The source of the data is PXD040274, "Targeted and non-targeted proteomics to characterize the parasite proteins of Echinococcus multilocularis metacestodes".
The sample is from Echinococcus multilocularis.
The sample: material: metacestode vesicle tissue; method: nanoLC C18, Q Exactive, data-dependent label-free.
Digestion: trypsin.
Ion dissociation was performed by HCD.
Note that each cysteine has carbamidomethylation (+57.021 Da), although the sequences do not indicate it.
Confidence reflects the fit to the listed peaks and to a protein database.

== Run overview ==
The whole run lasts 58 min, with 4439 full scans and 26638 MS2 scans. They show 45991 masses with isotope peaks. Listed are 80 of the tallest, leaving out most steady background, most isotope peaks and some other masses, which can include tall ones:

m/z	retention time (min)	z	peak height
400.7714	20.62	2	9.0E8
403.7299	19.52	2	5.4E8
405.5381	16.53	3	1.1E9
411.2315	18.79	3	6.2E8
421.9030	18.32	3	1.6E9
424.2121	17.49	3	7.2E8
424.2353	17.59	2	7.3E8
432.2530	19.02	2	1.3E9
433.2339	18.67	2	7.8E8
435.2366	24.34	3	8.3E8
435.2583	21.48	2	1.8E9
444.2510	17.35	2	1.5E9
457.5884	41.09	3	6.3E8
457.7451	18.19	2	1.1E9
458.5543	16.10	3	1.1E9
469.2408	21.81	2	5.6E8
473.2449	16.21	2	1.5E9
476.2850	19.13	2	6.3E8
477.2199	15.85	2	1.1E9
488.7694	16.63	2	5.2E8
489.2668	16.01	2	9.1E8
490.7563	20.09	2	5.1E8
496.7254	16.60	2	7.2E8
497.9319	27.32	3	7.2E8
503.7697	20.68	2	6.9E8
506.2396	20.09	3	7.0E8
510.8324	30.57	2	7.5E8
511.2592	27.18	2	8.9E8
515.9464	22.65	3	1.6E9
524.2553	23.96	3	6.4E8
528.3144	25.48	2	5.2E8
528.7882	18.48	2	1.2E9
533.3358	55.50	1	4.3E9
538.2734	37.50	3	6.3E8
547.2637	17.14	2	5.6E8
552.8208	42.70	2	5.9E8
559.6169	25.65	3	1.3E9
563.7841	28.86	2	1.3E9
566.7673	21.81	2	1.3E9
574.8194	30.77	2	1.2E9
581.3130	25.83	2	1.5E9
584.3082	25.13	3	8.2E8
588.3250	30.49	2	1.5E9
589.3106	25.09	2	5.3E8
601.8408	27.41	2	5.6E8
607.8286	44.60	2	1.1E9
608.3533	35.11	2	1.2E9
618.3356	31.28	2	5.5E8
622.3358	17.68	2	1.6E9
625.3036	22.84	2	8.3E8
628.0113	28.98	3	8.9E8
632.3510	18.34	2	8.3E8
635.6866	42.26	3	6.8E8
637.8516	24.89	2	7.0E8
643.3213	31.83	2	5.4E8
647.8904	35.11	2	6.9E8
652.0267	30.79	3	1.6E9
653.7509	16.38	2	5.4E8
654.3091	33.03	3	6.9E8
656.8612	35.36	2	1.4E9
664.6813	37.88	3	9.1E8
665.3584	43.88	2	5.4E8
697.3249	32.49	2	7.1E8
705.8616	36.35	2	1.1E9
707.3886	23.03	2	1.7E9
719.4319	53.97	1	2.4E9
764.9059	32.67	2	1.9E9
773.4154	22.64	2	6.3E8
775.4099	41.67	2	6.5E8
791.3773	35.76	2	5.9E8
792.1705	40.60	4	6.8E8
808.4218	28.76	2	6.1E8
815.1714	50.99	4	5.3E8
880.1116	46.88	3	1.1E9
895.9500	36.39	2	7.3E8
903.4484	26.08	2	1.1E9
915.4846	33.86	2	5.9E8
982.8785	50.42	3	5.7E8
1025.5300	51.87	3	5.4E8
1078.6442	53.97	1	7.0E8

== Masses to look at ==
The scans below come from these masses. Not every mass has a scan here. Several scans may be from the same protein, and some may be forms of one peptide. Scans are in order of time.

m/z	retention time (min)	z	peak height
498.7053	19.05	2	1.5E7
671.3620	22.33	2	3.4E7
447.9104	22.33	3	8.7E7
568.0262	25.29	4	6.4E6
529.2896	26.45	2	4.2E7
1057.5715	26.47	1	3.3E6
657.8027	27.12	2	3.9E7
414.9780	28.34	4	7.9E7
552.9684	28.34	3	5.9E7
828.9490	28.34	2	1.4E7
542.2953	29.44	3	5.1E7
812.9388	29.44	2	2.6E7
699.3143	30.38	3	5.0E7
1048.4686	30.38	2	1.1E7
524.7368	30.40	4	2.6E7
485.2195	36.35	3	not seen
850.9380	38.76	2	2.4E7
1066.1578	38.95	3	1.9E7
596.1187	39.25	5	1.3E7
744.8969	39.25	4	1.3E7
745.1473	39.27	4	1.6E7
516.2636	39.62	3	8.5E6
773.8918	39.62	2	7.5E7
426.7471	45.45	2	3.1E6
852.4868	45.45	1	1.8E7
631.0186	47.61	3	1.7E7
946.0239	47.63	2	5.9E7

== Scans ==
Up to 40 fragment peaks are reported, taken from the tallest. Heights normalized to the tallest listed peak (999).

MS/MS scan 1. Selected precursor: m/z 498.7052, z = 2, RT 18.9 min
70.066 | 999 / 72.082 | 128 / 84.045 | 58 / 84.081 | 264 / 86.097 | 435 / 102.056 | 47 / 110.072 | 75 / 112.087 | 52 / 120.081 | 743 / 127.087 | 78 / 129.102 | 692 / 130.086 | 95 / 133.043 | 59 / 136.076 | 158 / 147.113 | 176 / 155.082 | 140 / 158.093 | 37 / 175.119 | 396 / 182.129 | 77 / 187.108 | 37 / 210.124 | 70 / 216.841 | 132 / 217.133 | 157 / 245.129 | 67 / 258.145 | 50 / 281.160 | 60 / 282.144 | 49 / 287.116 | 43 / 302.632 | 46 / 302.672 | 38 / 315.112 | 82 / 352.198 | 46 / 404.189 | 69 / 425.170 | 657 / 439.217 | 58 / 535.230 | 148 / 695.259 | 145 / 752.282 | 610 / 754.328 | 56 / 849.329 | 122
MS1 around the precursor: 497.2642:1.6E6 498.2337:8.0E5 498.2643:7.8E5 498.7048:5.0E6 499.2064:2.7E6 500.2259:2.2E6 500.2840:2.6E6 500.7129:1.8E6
Best candidate: FPGCMNDR (confidence 99%)
Peak assignments:
imm(P)	70.066
imm(F)	120.081
y_7++	425.170
y_6	752.282
y_1	175.119
a_2	217.133
y_4	535.230
y_5	695.259
internal-PG	155.082
y_7	849.329
internal-PGC	315.112
internal-PG-CO	127.087
y_3	404.189
b_2	245.129
imm(C(cam))	133.043
imm(R-NH3)	112.087
y_1-NH3	158.093

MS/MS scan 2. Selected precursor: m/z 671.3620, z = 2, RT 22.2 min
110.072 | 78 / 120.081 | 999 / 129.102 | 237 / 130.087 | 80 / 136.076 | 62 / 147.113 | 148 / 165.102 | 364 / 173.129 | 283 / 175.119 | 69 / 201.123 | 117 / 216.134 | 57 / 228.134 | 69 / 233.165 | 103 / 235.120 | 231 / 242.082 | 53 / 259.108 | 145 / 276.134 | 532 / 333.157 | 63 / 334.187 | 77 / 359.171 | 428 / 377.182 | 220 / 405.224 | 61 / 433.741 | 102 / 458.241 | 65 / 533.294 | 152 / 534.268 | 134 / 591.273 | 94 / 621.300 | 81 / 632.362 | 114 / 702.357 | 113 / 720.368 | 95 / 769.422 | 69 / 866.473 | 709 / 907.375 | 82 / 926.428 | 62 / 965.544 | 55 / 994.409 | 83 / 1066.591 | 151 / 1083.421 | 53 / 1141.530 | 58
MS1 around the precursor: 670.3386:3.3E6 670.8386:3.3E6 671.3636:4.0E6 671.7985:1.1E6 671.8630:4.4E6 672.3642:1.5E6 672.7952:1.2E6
Best candidate: FQTVPHVAESVK (confidence 99%)
Peak assignments:
imm(F)	120.081
y_8	866.473
b_2	276.134
b_3-H2O	359.171
internal-TV-CO	173.129
y_1-H2O	129.102
internal-PH	235.120
b_3	377.182
y_5	533.294
y_10	1066.591
y_1	147.113
b_2-NH3	259.108
internal-PHVAE	534.268
internal-TV	201.123
y_6	632.362
y_8++	433.741
internal-PHVAES	621.300
y_1-NH3	130.087
imm(H)	110.072
internal-VPH	334.187
y_7	769.422
b_4-H2O	458.241
internal-PHVA	405.224
y_9	965.544

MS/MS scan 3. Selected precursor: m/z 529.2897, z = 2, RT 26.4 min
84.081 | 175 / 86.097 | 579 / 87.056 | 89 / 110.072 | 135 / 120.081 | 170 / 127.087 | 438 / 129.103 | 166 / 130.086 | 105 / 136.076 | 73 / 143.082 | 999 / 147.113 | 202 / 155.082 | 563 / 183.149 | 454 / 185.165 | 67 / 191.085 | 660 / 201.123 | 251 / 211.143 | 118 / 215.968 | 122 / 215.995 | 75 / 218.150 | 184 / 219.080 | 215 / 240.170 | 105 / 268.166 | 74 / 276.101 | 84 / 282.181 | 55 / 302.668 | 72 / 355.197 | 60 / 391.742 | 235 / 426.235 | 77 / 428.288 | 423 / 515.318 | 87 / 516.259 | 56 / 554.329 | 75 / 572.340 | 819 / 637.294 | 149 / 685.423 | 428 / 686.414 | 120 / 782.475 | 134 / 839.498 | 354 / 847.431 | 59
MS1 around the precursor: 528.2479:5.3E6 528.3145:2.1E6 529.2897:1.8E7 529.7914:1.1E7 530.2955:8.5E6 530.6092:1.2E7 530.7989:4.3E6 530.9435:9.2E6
Best candidate: SMGPIGSPLAK (confidence 99%)
Peak assignments:
y_6	572.340
a_2	191.085
imm(L/I)	86.097
internal-GP	155.082
internal-PI-CO	183.149
internal-GP-CO	127.087
y_7	685.423
y_4	428.288
y_9	839.498
y_2-NH3	201.123
y_8++	391.742
b_2	219.080
y_1	147.113
y_2	218.150
imm(K-NH3)	84.081
y_1-H2O	129.103
y_8	782.475
internal-PI	211.143
y_1-NH3	130.086
y_5	515.318
b_3	276.101
y_6-H2O	554.329
internal-GPI	268.166
internal-PIGS	355.197
internal-PLA	282.181

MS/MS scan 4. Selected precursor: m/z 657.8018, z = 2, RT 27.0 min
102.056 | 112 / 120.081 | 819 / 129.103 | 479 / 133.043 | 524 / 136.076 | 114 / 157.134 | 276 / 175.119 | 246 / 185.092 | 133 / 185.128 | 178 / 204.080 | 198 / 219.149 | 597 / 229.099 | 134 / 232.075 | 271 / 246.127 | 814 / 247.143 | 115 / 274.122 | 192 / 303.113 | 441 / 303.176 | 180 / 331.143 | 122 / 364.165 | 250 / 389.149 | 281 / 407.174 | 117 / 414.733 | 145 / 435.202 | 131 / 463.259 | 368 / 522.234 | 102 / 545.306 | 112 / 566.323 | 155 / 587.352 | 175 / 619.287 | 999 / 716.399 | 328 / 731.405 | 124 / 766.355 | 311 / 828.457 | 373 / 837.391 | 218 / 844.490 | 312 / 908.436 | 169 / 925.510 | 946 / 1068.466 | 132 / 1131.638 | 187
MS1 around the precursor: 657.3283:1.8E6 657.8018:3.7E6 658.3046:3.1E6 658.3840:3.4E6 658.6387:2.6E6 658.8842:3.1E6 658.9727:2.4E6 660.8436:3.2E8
Best candidate: FVCAAFPSACGK (confidence 99%)
Peak assignments:
y_6	619.287
imm(F)	120.081
a_2	219.149
imm(C(cam))	133.043
y_1-H2O	129.103
internal-CAA	303.113
y_7	766.355
y_3	364.165
y_8	837.391
y_9	908.436
y_10	1068.466
y_4	435.202
internal-VCA	331.143
b_3	407.174
b_2	247.143
y_5	522.234

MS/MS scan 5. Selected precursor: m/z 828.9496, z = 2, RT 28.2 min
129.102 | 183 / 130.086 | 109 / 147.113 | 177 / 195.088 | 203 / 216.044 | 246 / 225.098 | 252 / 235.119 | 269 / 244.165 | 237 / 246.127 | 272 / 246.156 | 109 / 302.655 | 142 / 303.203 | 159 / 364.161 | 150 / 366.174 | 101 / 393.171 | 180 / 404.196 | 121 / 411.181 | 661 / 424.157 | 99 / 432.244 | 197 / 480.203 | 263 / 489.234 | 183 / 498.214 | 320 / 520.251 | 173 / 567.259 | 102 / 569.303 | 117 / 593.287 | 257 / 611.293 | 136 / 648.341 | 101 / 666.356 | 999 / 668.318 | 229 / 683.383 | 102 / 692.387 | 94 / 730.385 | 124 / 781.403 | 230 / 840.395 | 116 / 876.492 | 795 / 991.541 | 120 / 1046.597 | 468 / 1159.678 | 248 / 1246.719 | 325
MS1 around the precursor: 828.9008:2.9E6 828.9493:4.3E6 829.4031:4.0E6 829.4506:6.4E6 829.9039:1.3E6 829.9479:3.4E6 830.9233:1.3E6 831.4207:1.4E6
Best candidate: CLHSIGLPLPHEGVK (confidence 99%)
Peak assignments:
y_6	666.356
y_8	876.492
b_3	411.181
y_10	1046.597
y_12	1246.719
b_4	498.214
a_2	246.127
internal-PH	235.119
b_4-H2O	480.203
b_5-H2O	593.287
internal-HS	225.098
y_11	1159.678
b_7	781.403
b_6	668.318
y_4	432.244
y_1-H2O	129.102
b_3-H2O	393.171
y_1	147.113
internal-PHEGV	520.251
y_3	303.203
internal-PHE	364.161
b_5	611.293
b_9	991.541
y_5	569.303
y_1-NH3	130.086
y_13-H2O++	683.383
y_6-H2O	648.341
y_13++	692.387
Likely interfering peptide: HGNDFVGIHIYCPK/2 at m/z 828.90, with b_2 195.088, y_2 244.165, y_3 404.196, b_4 424.157, y_4 567.259, b_8 840.395

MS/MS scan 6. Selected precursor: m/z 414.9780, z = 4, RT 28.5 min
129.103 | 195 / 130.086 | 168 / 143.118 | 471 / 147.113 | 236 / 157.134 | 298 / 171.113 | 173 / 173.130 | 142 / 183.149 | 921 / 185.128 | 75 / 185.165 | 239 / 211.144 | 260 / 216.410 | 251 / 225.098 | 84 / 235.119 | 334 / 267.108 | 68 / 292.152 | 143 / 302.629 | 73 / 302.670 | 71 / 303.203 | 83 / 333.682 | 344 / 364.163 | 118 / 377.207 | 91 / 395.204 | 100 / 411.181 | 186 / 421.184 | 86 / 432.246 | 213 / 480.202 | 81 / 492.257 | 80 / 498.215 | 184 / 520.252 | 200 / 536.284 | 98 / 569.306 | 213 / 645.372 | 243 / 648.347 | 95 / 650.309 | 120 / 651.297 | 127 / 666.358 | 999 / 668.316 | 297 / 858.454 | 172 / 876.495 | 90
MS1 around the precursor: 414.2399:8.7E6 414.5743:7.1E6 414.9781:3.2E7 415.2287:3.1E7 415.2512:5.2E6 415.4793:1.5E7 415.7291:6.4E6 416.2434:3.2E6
Same neutral mass as scan 5, at another charge and at about the same time. The peaks in common include scan 5's b_4, b_6, y_1, y_3, y_4, y_5, y_6 and y_8.
Best candidate: CLHSIGLPLPHEGVK (confidence 99%)
Peak assignments:
y_6	666.358
y_6++	333.682
b_6	668.316
y_1	147.113
y_5	569.306
y_4	432.246
internal-PHEGV	520.252
y_1-H2O	129.103
b_3	411.181
b_4	498.215
y_1-NH3	130.086
b_6-H2O	650.309
internal-PHE	364.163
internal-HSIG	395.204
y_6-H2O	648.347
y_8	876.495
internal-PHEG	421.184
y_3	303.203
b_4-H2O	480.202

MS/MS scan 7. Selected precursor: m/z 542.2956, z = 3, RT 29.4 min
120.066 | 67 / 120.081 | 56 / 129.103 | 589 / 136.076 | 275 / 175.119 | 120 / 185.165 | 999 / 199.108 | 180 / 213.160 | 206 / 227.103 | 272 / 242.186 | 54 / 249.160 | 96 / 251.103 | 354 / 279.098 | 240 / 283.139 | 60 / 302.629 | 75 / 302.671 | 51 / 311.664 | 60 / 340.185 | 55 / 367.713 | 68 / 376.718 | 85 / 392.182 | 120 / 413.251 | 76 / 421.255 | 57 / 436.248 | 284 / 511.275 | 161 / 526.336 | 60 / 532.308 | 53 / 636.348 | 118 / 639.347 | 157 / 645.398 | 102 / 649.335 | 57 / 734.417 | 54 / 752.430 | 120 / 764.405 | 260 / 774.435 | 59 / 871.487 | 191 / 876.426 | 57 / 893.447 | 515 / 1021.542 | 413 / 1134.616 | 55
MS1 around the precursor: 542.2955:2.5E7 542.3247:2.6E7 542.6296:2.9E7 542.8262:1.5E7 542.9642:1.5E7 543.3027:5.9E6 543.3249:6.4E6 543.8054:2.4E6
Best candidate: VLDYIKEQNTFVR (confidence 99%)
Peak assignments:
a_2	185.165
y_7	893.447
y_8	1021.542
internal-DY-CO	251.103
imm(Y)	136.076
y_6	764.405
internal-DY	279.098
b_2	213.160
y_8++	511.275
y_1	175.119
internal-LDY	392.182
y_5	636.348
y_3	421.255
y_7-NH3	876.426
imm(F)	120.081
y_9	1134.616
internal-IK	242.186

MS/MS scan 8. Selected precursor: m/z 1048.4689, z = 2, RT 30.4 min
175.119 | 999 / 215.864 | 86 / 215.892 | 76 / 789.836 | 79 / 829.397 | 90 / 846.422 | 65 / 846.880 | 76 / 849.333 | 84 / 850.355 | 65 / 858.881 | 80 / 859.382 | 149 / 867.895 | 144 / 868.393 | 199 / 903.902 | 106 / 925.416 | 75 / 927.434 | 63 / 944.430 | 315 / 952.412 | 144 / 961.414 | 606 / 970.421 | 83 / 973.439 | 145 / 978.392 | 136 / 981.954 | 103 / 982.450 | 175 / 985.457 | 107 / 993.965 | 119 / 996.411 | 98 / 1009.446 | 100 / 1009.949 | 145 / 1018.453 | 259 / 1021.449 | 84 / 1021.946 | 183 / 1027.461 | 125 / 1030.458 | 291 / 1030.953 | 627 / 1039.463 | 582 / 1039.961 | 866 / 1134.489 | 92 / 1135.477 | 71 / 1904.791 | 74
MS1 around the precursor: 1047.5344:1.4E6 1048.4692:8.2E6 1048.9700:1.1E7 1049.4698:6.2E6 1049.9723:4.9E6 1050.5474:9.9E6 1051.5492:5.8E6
Best candidate: DLDESLRDRFPGCMNDR (confidence 90%)
Peak assignments:
y_1	175.119
prec-NH3++	1039.961
b_16++	961.414
prec-H2O++	1039.463
b_8	944.430
y_14-NH3++	868.393
y_16-NH3++	982.450
b_16-H2O++	952.412
y_14-H2O++	867.895
y_8-H2O	978.392
b_15++	903.902
y_16-H2O++	981.954
y_8	996.411
y_9-H2O	1134.489
b_7	829.397
y_7	849.333
b_14++	846.880
y_15-H2O++	925.416
b_16-NH3	1904.791
y_9-NH3	1135.477

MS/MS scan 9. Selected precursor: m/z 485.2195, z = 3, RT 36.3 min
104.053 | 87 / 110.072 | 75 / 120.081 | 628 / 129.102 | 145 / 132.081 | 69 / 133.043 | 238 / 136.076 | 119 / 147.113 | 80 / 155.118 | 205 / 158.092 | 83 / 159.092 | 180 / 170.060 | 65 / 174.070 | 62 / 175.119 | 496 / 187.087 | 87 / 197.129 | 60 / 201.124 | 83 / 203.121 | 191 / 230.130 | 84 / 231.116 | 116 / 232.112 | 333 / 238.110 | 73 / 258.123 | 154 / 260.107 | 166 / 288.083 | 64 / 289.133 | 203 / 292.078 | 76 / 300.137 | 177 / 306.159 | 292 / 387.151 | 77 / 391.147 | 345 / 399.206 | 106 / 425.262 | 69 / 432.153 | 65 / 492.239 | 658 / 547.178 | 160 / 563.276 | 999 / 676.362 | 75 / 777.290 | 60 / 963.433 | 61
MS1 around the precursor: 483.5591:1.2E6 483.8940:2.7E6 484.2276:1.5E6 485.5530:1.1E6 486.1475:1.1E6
Best candidate: VMCVGDDIAWMR at M+1 (confidence 99%)
Peak assignments:
y_4	563.276
y_3	492.239
y_1	175.119
b_3	391.147
internal-CV-CO	232.112
y_2	306.159
imm(C(cam))	133.043
y_2-NH3	289.133
a_2	203.121
imm(W)	159.092
internal-CV	260.107
internal-AW	258.123
b_2	231.116
imm(M)	104.053
internal-AW-CO	230.130
y_1-NH3	158.092
internal-VGDD	387.151
internal-MC	292.078
y_5	676.362
y_3-NH3++	238.110
internal-CVGD	432.153
internal-GDD	288.083
y_8	963.433
b_7	777.290

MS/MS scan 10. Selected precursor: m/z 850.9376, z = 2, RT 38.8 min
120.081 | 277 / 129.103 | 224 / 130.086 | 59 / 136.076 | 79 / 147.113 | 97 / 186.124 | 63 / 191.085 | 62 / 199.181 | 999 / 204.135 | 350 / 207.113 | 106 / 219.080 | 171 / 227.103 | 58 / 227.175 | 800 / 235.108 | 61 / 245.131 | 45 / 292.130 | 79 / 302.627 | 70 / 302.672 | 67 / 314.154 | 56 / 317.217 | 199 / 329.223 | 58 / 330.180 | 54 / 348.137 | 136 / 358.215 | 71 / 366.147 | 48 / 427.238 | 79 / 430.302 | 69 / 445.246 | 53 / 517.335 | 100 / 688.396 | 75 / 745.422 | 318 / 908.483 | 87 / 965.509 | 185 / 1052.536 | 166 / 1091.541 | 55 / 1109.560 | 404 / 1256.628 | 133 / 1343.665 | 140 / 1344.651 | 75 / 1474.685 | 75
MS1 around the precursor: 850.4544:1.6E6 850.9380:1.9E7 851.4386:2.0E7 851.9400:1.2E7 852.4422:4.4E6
Best candidate: LIMSFGSGYGGNSLLGK (confidence 99%)
Peak assignments:
a_2	199.181
b_2	227.175
y_12	1109.560
y_2	204.135
y_8	745.422
imm(F)	120.081
y_1-H2O	129.103
y_3	317.217
y_10	965.509
internal-MS	219.080
y_11	1052.536
y_14	1343.665
internal-MSF-H2O	348.137
y_13	1256.628
internal-SF-CO	207.113
y_5	517.335
y_1	147.113
y_9	908.483
b_4-H2O	427.238
internal-SFG	292.130
imm(Y)	136.076
y_15	1474.685
y_7	688.396
b_3	358.215
y_4	430.302
y_2-H2O	186.124
internal-MS-CO	191.085
internal-SF	235.108
y_1-NH3	130.086
y_12-H2O	1091.541
b_4	445.246
internal-MSF	366.147
internal-IM	245.131

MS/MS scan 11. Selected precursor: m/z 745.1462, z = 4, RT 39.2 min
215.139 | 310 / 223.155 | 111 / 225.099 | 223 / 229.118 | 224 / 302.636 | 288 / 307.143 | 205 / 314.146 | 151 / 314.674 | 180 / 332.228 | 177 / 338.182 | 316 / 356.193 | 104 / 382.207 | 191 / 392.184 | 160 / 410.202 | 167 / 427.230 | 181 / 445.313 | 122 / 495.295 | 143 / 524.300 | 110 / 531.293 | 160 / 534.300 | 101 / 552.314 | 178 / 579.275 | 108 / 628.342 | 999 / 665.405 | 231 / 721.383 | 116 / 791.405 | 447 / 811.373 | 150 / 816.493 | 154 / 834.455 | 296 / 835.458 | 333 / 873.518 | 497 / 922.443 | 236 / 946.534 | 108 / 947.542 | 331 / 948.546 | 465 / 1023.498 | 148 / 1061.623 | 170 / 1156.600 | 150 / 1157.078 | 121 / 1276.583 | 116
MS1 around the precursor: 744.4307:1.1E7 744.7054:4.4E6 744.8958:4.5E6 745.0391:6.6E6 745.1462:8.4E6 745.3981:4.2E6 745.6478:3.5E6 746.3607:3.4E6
Best candidate: TIISHIPDDRLIMSFGSGYGGNSLLGKK at M+1 (confidence 90%)
Peak assignments:
y_9	873.518
internal-ISH	338.182
b_2	215.139
b_6	665.405
b_5	552.314
y_3	332.228
y_8	816.493
y_22++	1156.600
y_4	445.313
b_5-H2O	534.300

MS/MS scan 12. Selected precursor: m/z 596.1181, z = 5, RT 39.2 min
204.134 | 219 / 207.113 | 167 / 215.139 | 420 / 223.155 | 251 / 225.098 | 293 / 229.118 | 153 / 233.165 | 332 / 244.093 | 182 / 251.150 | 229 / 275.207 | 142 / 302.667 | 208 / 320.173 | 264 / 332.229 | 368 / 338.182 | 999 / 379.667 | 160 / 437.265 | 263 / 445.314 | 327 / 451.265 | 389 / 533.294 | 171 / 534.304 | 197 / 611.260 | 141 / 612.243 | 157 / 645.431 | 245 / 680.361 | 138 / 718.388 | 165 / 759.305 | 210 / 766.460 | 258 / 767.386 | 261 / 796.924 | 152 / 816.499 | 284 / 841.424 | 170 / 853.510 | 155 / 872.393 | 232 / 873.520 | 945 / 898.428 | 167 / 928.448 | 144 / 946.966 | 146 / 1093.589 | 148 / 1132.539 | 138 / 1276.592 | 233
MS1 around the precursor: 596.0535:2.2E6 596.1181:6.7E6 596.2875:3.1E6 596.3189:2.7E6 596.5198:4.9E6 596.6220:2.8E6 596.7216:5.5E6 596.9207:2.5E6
Best candidate: TIISHIPDDRLIMSFGSGYGGNSLLGKK (confidence 90%)
Peak assignments:
internal-ISH	338.182
y_9	873.520
b_2	215.139
internal-IISH	451.265
y_3	332.229
y_4	445.314
y_8	816.499
internal-ISH-H2O	320.173
y_9++	437.265
y_6	645.431
b_5-H2O	534.304
b_14++	796.924
y_11	1093.589
y_2	275.207

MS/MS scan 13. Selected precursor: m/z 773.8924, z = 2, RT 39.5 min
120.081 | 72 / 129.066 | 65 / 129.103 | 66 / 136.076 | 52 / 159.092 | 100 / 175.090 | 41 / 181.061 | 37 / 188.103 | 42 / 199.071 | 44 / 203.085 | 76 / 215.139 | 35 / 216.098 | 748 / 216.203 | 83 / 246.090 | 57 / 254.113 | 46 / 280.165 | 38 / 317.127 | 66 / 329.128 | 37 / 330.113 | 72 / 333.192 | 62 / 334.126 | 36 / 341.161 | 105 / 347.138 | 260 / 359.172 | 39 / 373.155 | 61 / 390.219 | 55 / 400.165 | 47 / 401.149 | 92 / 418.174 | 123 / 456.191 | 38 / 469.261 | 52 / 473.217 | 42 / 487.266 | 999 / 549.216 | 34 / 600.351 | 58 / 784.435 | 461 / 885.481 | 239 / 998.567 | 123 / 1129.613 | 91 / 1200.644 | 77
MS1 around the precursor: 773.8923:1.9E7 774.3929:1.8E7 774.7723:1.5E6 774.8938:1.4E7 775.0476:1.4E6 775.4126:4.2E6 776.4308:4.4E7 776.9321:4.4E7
Best candidate: TNMAMLTPSLPGWK (confidence 99%)
Peak assignments:
y_4	487.266
b_2	216.098
y_7	784.435
b_3	347.138
y_8	885.481
b_4	418.174
y_9	998.567
internal-PGW	341.161
imm(W)	159.092
b_4-NH3	401.149
y_10	1129.613
y_11	1200.644
internal-MA	203.085
b_3-NH3	330.113
internal-NMA	317.127
y_1-H2O	129.103
y_2	333.192
y_5	600.351
internal-NM	246.090
b_4-H2O	400.165
b_2-NH3	199.071
a_2	188.103
internal-MA-CO	175.090
b_3-H2O	329.128
internal-MAM	334.126
internal-LT	215.139
b_5	549.216

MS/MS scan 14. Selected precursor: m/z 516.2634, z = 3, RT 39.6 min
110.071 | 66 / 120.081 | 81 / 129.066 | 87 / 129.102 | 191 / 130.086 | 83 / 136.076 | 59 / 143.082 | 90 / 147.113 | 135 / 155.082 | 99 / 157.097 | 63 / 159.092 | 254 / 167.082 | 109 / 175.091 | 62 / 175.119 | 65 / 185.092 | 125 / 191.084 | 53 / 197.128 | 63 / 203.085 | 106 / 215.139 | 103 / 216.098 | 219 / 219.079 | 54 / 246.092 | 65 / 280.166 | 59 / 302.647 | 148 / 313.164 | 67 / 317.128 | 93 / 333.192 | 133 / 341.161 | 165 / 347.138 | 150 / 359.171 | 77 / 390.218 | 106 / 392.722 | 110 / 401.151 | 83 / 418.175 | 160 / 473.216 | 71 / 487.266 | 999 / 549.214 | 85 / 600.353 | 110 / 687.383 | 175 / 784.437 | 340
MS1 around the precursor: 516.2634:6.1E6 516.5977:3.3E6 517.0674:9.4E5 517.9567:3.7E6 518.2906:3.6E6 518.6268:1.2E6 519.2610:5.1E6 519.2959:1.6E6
Same neutral mass as scan 13, at another charge and at about the same time. Recurring here: that scan's b_2, b_3, b_4, b_5, y_2, y_4, y_5 and y_7.
Best candidate: TNMAMLTPSLPGWK (confidence 99%)
Peak assignments:
y_4	487.266
y_7	784.437
imm(W)	159.092
b_2	216.098
y_1-H2O	129.102
y_6	687.383
internal-PGW	341.161
b_4	418.175
b_3	347.138
y_1	147.113
y_2	333.192
internal-PS	185.092
y_5	600.353
y_7++	392.722
internal-PS-H2O	167.082
internal-MA	203.085
y_3	390.218
internal-LT	215.139
internal-PG	155.082
internal-NMA	317.128
b_5	549.214
y_1-NH3	130.086
b_4-NH3	401.151
internal-NM	246.092
internal-PS-CO	157.097
internal-LT-H2O	197.128
internal-MA-CO	175.091

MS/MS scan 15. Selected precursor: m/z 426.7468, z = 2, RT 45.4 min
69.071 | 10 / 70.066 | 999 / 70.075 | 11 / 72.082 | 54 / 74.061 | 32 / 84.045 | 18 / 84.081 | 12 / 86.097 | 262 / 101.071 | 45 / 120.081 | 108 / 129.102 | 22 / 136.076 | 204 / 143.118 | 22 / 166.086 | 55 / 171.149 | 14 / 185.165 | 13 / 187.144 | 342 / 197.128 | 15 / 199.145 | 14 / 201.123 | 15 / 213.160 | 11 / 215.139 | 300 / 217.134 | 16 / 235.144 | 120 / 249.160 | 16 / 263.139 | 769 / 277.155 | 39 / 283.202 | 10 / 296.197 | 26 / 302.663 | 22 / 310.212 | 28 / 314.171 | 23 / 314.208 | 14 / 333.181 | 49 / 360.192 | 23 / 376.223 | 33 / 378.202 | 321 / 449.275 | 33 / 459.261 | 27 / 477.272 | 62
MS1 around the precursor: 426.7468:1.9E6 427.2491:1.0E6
Best candidate: TLYVIPF (confidence 95%)
Peak assignments:
imm(P)	70.066
y_2	263.139
a_2	187.144
b_3	378.202
b_2	215.139
imm(L/I)	86.097
imm(Y)	136.076
imm(F)	120.081
b_4	477.272
y_1	166.086
imm(V)	72.082
internal-LY	277.155
a_4	449.275
y_3	376.223
a_1	74.061
internal-VIP	310.212
b_4-H2O	459.261
b_3-H2O	360.192
internal-LY-CO	249.160
b_2-H2O	197.128
internal-VI-CO	185.165
internal-VI	213.160

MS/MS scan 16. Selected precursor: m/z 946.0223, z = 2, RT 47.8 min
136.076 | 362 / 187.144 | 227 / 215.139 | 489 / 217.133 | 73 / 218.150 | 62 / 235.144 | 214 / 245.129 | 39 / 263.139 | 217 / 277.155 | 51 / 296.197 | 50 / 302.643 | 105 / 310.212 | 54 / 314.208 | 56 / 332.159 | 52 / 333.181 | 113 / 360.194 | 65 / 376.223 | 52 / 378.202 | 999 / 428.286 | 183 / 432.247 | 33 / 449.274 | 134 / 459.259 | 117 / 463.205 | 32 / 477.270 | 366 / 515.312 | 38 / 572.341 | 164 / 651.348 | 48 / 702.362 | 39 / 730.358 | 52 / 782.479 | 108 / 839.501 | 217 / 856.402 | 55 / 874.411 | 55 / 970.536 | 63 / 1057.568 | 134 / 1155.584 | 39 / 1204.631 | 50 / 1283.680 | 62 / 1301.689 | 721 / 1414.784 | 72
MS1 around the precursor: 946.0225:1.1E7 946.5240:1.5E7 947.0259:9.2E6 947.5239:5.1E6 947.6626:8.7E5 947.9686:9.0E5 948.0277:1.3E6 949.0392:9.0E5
Against scan 3, this peptide measures about 833.47 Da heavier. Recurring here: scan 3's y_2, y_4, y_6, y_8 and y_9.
Best candidate: TLYVIPFSMGPIGSPLAK (confidence 99%)
Peak assignments:
b_3	378.202
y_13	1301.689
b_2	215.139
b_4	477.270
imm(Y)	136.076
a_2	187.144
internal-YV	263.139
y_9	839.501
internal-YV-CO	235.144
y_4	428.286
y_6	572.341
a_4	449.274
y_11	1057.568
b_4-H2O	459.259
y_8	782.479
internal-PF-CO	217.133
y_14	1414.784
b_3-H2O	360.194
y_10	970.536
y_2	218.150
y_13-H2O	1283.680
y_3-NH3	314.208
internal-VIP	310.212
internal-LYV	376.223
internal-PFS	332.159
internal-LY	277.155
y_12	1204.631
y_13++	651.348
internal-PF	245.129

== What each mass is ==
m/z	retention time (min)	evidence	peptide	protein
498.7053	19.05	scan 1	FPGCMNDR	phosphoenolpyruvate carboxykinase (GTP) (I3NX80)
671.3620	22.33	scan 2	FQTVPHVAESVK	phosphoenolpyruvate carboxykinase (GTP) (I3NX80)
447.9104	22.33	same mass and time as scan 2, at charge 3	FQTVPHVAESVK	phosphoenolpyruvate carboxykinase (GTP) (I3NX80)
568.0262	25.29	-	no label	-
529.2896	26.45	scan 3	SMGPIGSPLAK	phosphoenolpyruvate carboxykinase (GTP) (I3NX80)
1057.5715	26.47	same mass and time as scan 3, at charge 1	SMGPIGSPLAK	phosphoenolpyruvate carboxykinase (GTP) (I3NX80)
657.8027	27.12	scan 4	FVCAAFPSACGK	phosphoenolpyruvate carboxykinase (GTP) (I3NX80)
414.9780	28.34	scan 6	CLHSIGLPLPHEGVK	phosphoenolpyruvate carboxykinase (GTP) (I3NX80)
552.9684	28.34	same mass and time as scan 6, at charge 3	CLHSIGLPLPHEGVK	phosphoenolpyruvate carboxykinase (GTP) (I3NX80)
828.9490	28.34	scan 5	CLHSIGLPLPHEGVK	phosphoenolpyruvate carboxykinase (GTP) (I3NX80)
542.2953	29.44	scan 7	VLDYIKEQNTFVR	phosphoenolpyruvate carboxykinase (GTP) (I3NX80)
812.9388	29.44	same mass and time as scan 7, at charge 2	VLDYIKEQNTFVR	phosphoenolpyruvate carboxykinase (GTP) (I3NX80)
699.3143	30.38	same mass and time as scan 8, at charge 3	DLDESLRDRFPGCMNDR	phosphoenolpyruvate carboxykinase (GTP) (I3NX80)
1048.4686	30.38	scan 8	DLDESLRDRFPGCMNDR	phosphoenolpyruvate carboxykinase (GTP) (I3NX80)
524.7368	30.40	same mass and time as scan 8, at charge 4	DLDESLRDRFPGCMNDR	phosphoenolpyruvate carboxykinase (GTP) (I3NX80)
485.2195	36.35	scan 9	VMCVGDDIAWMR at M+1	phosphoenolpyruvate carboxykinase (GTP) (I3NX80)
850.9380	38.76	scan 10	LIMSFGSGYGGNSLLGK	phosphoenolpyruvate carboxykinase (GTP) (I3NX80)
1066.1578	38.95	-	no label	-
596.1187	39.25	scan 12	TIISHIPDDRLIMSFGSGYGGNSLLGKK	phosphoenolpyruvate carboxykinase (GTP) (I3NX80)
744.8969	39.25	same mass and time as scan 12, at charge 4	TIISHIPDDRLIMSFGSGYGGNSLLGKK	phosphoenolpyruvate carboxykinase (GTP) (I3NX80)
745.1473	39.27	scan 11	TIISHIPDDRLIMSFGSGYGGNSLLGKK at M+1	phosphoenolpyruvate carboxykinase (GTP) (I3NX80)
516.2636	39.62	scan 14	TNMAMLTPSLPGWK	phosphoenolpyruvate carboxykinase (GTP) (I3NX80)
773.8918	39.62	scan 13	TNMAMLTPSLPGWK	phosphoenolpyruvate carboxykinase (GTP) (I3NX80)
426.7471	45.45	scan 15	TLYVIPF	phosphoenolpyruvate carboxykinase (GTP) (I3NX80)
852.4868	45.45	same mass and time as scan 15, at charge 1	TLYVIPF	phosphoenolpyruvate carboxykinase (GTP) (I3NX80)
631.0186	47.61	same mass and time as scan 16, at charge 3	TLYVIPFSMGPIGSPLAK	phosphoenolpyruvate carboxykinase (GTP) (I3NX80)
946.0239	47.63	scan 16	TLYVIPFSMGPIGSPLAK	phosphoenolpyruvate carboxykinase (GTP) (I3NX80)

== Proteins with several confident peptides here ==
- Scans 1, 2, 3, 4, 5, 6, 7, 8, 9, 10, 11, 12, 13, 14, 15 and 16: 13 peptides of phosphoenolpyruvate carboxykinase (GTP) (I3NX80). These scans cover residues 119-130, 141-175, 200-227, 239-266 and 301-338 of its 644 residues.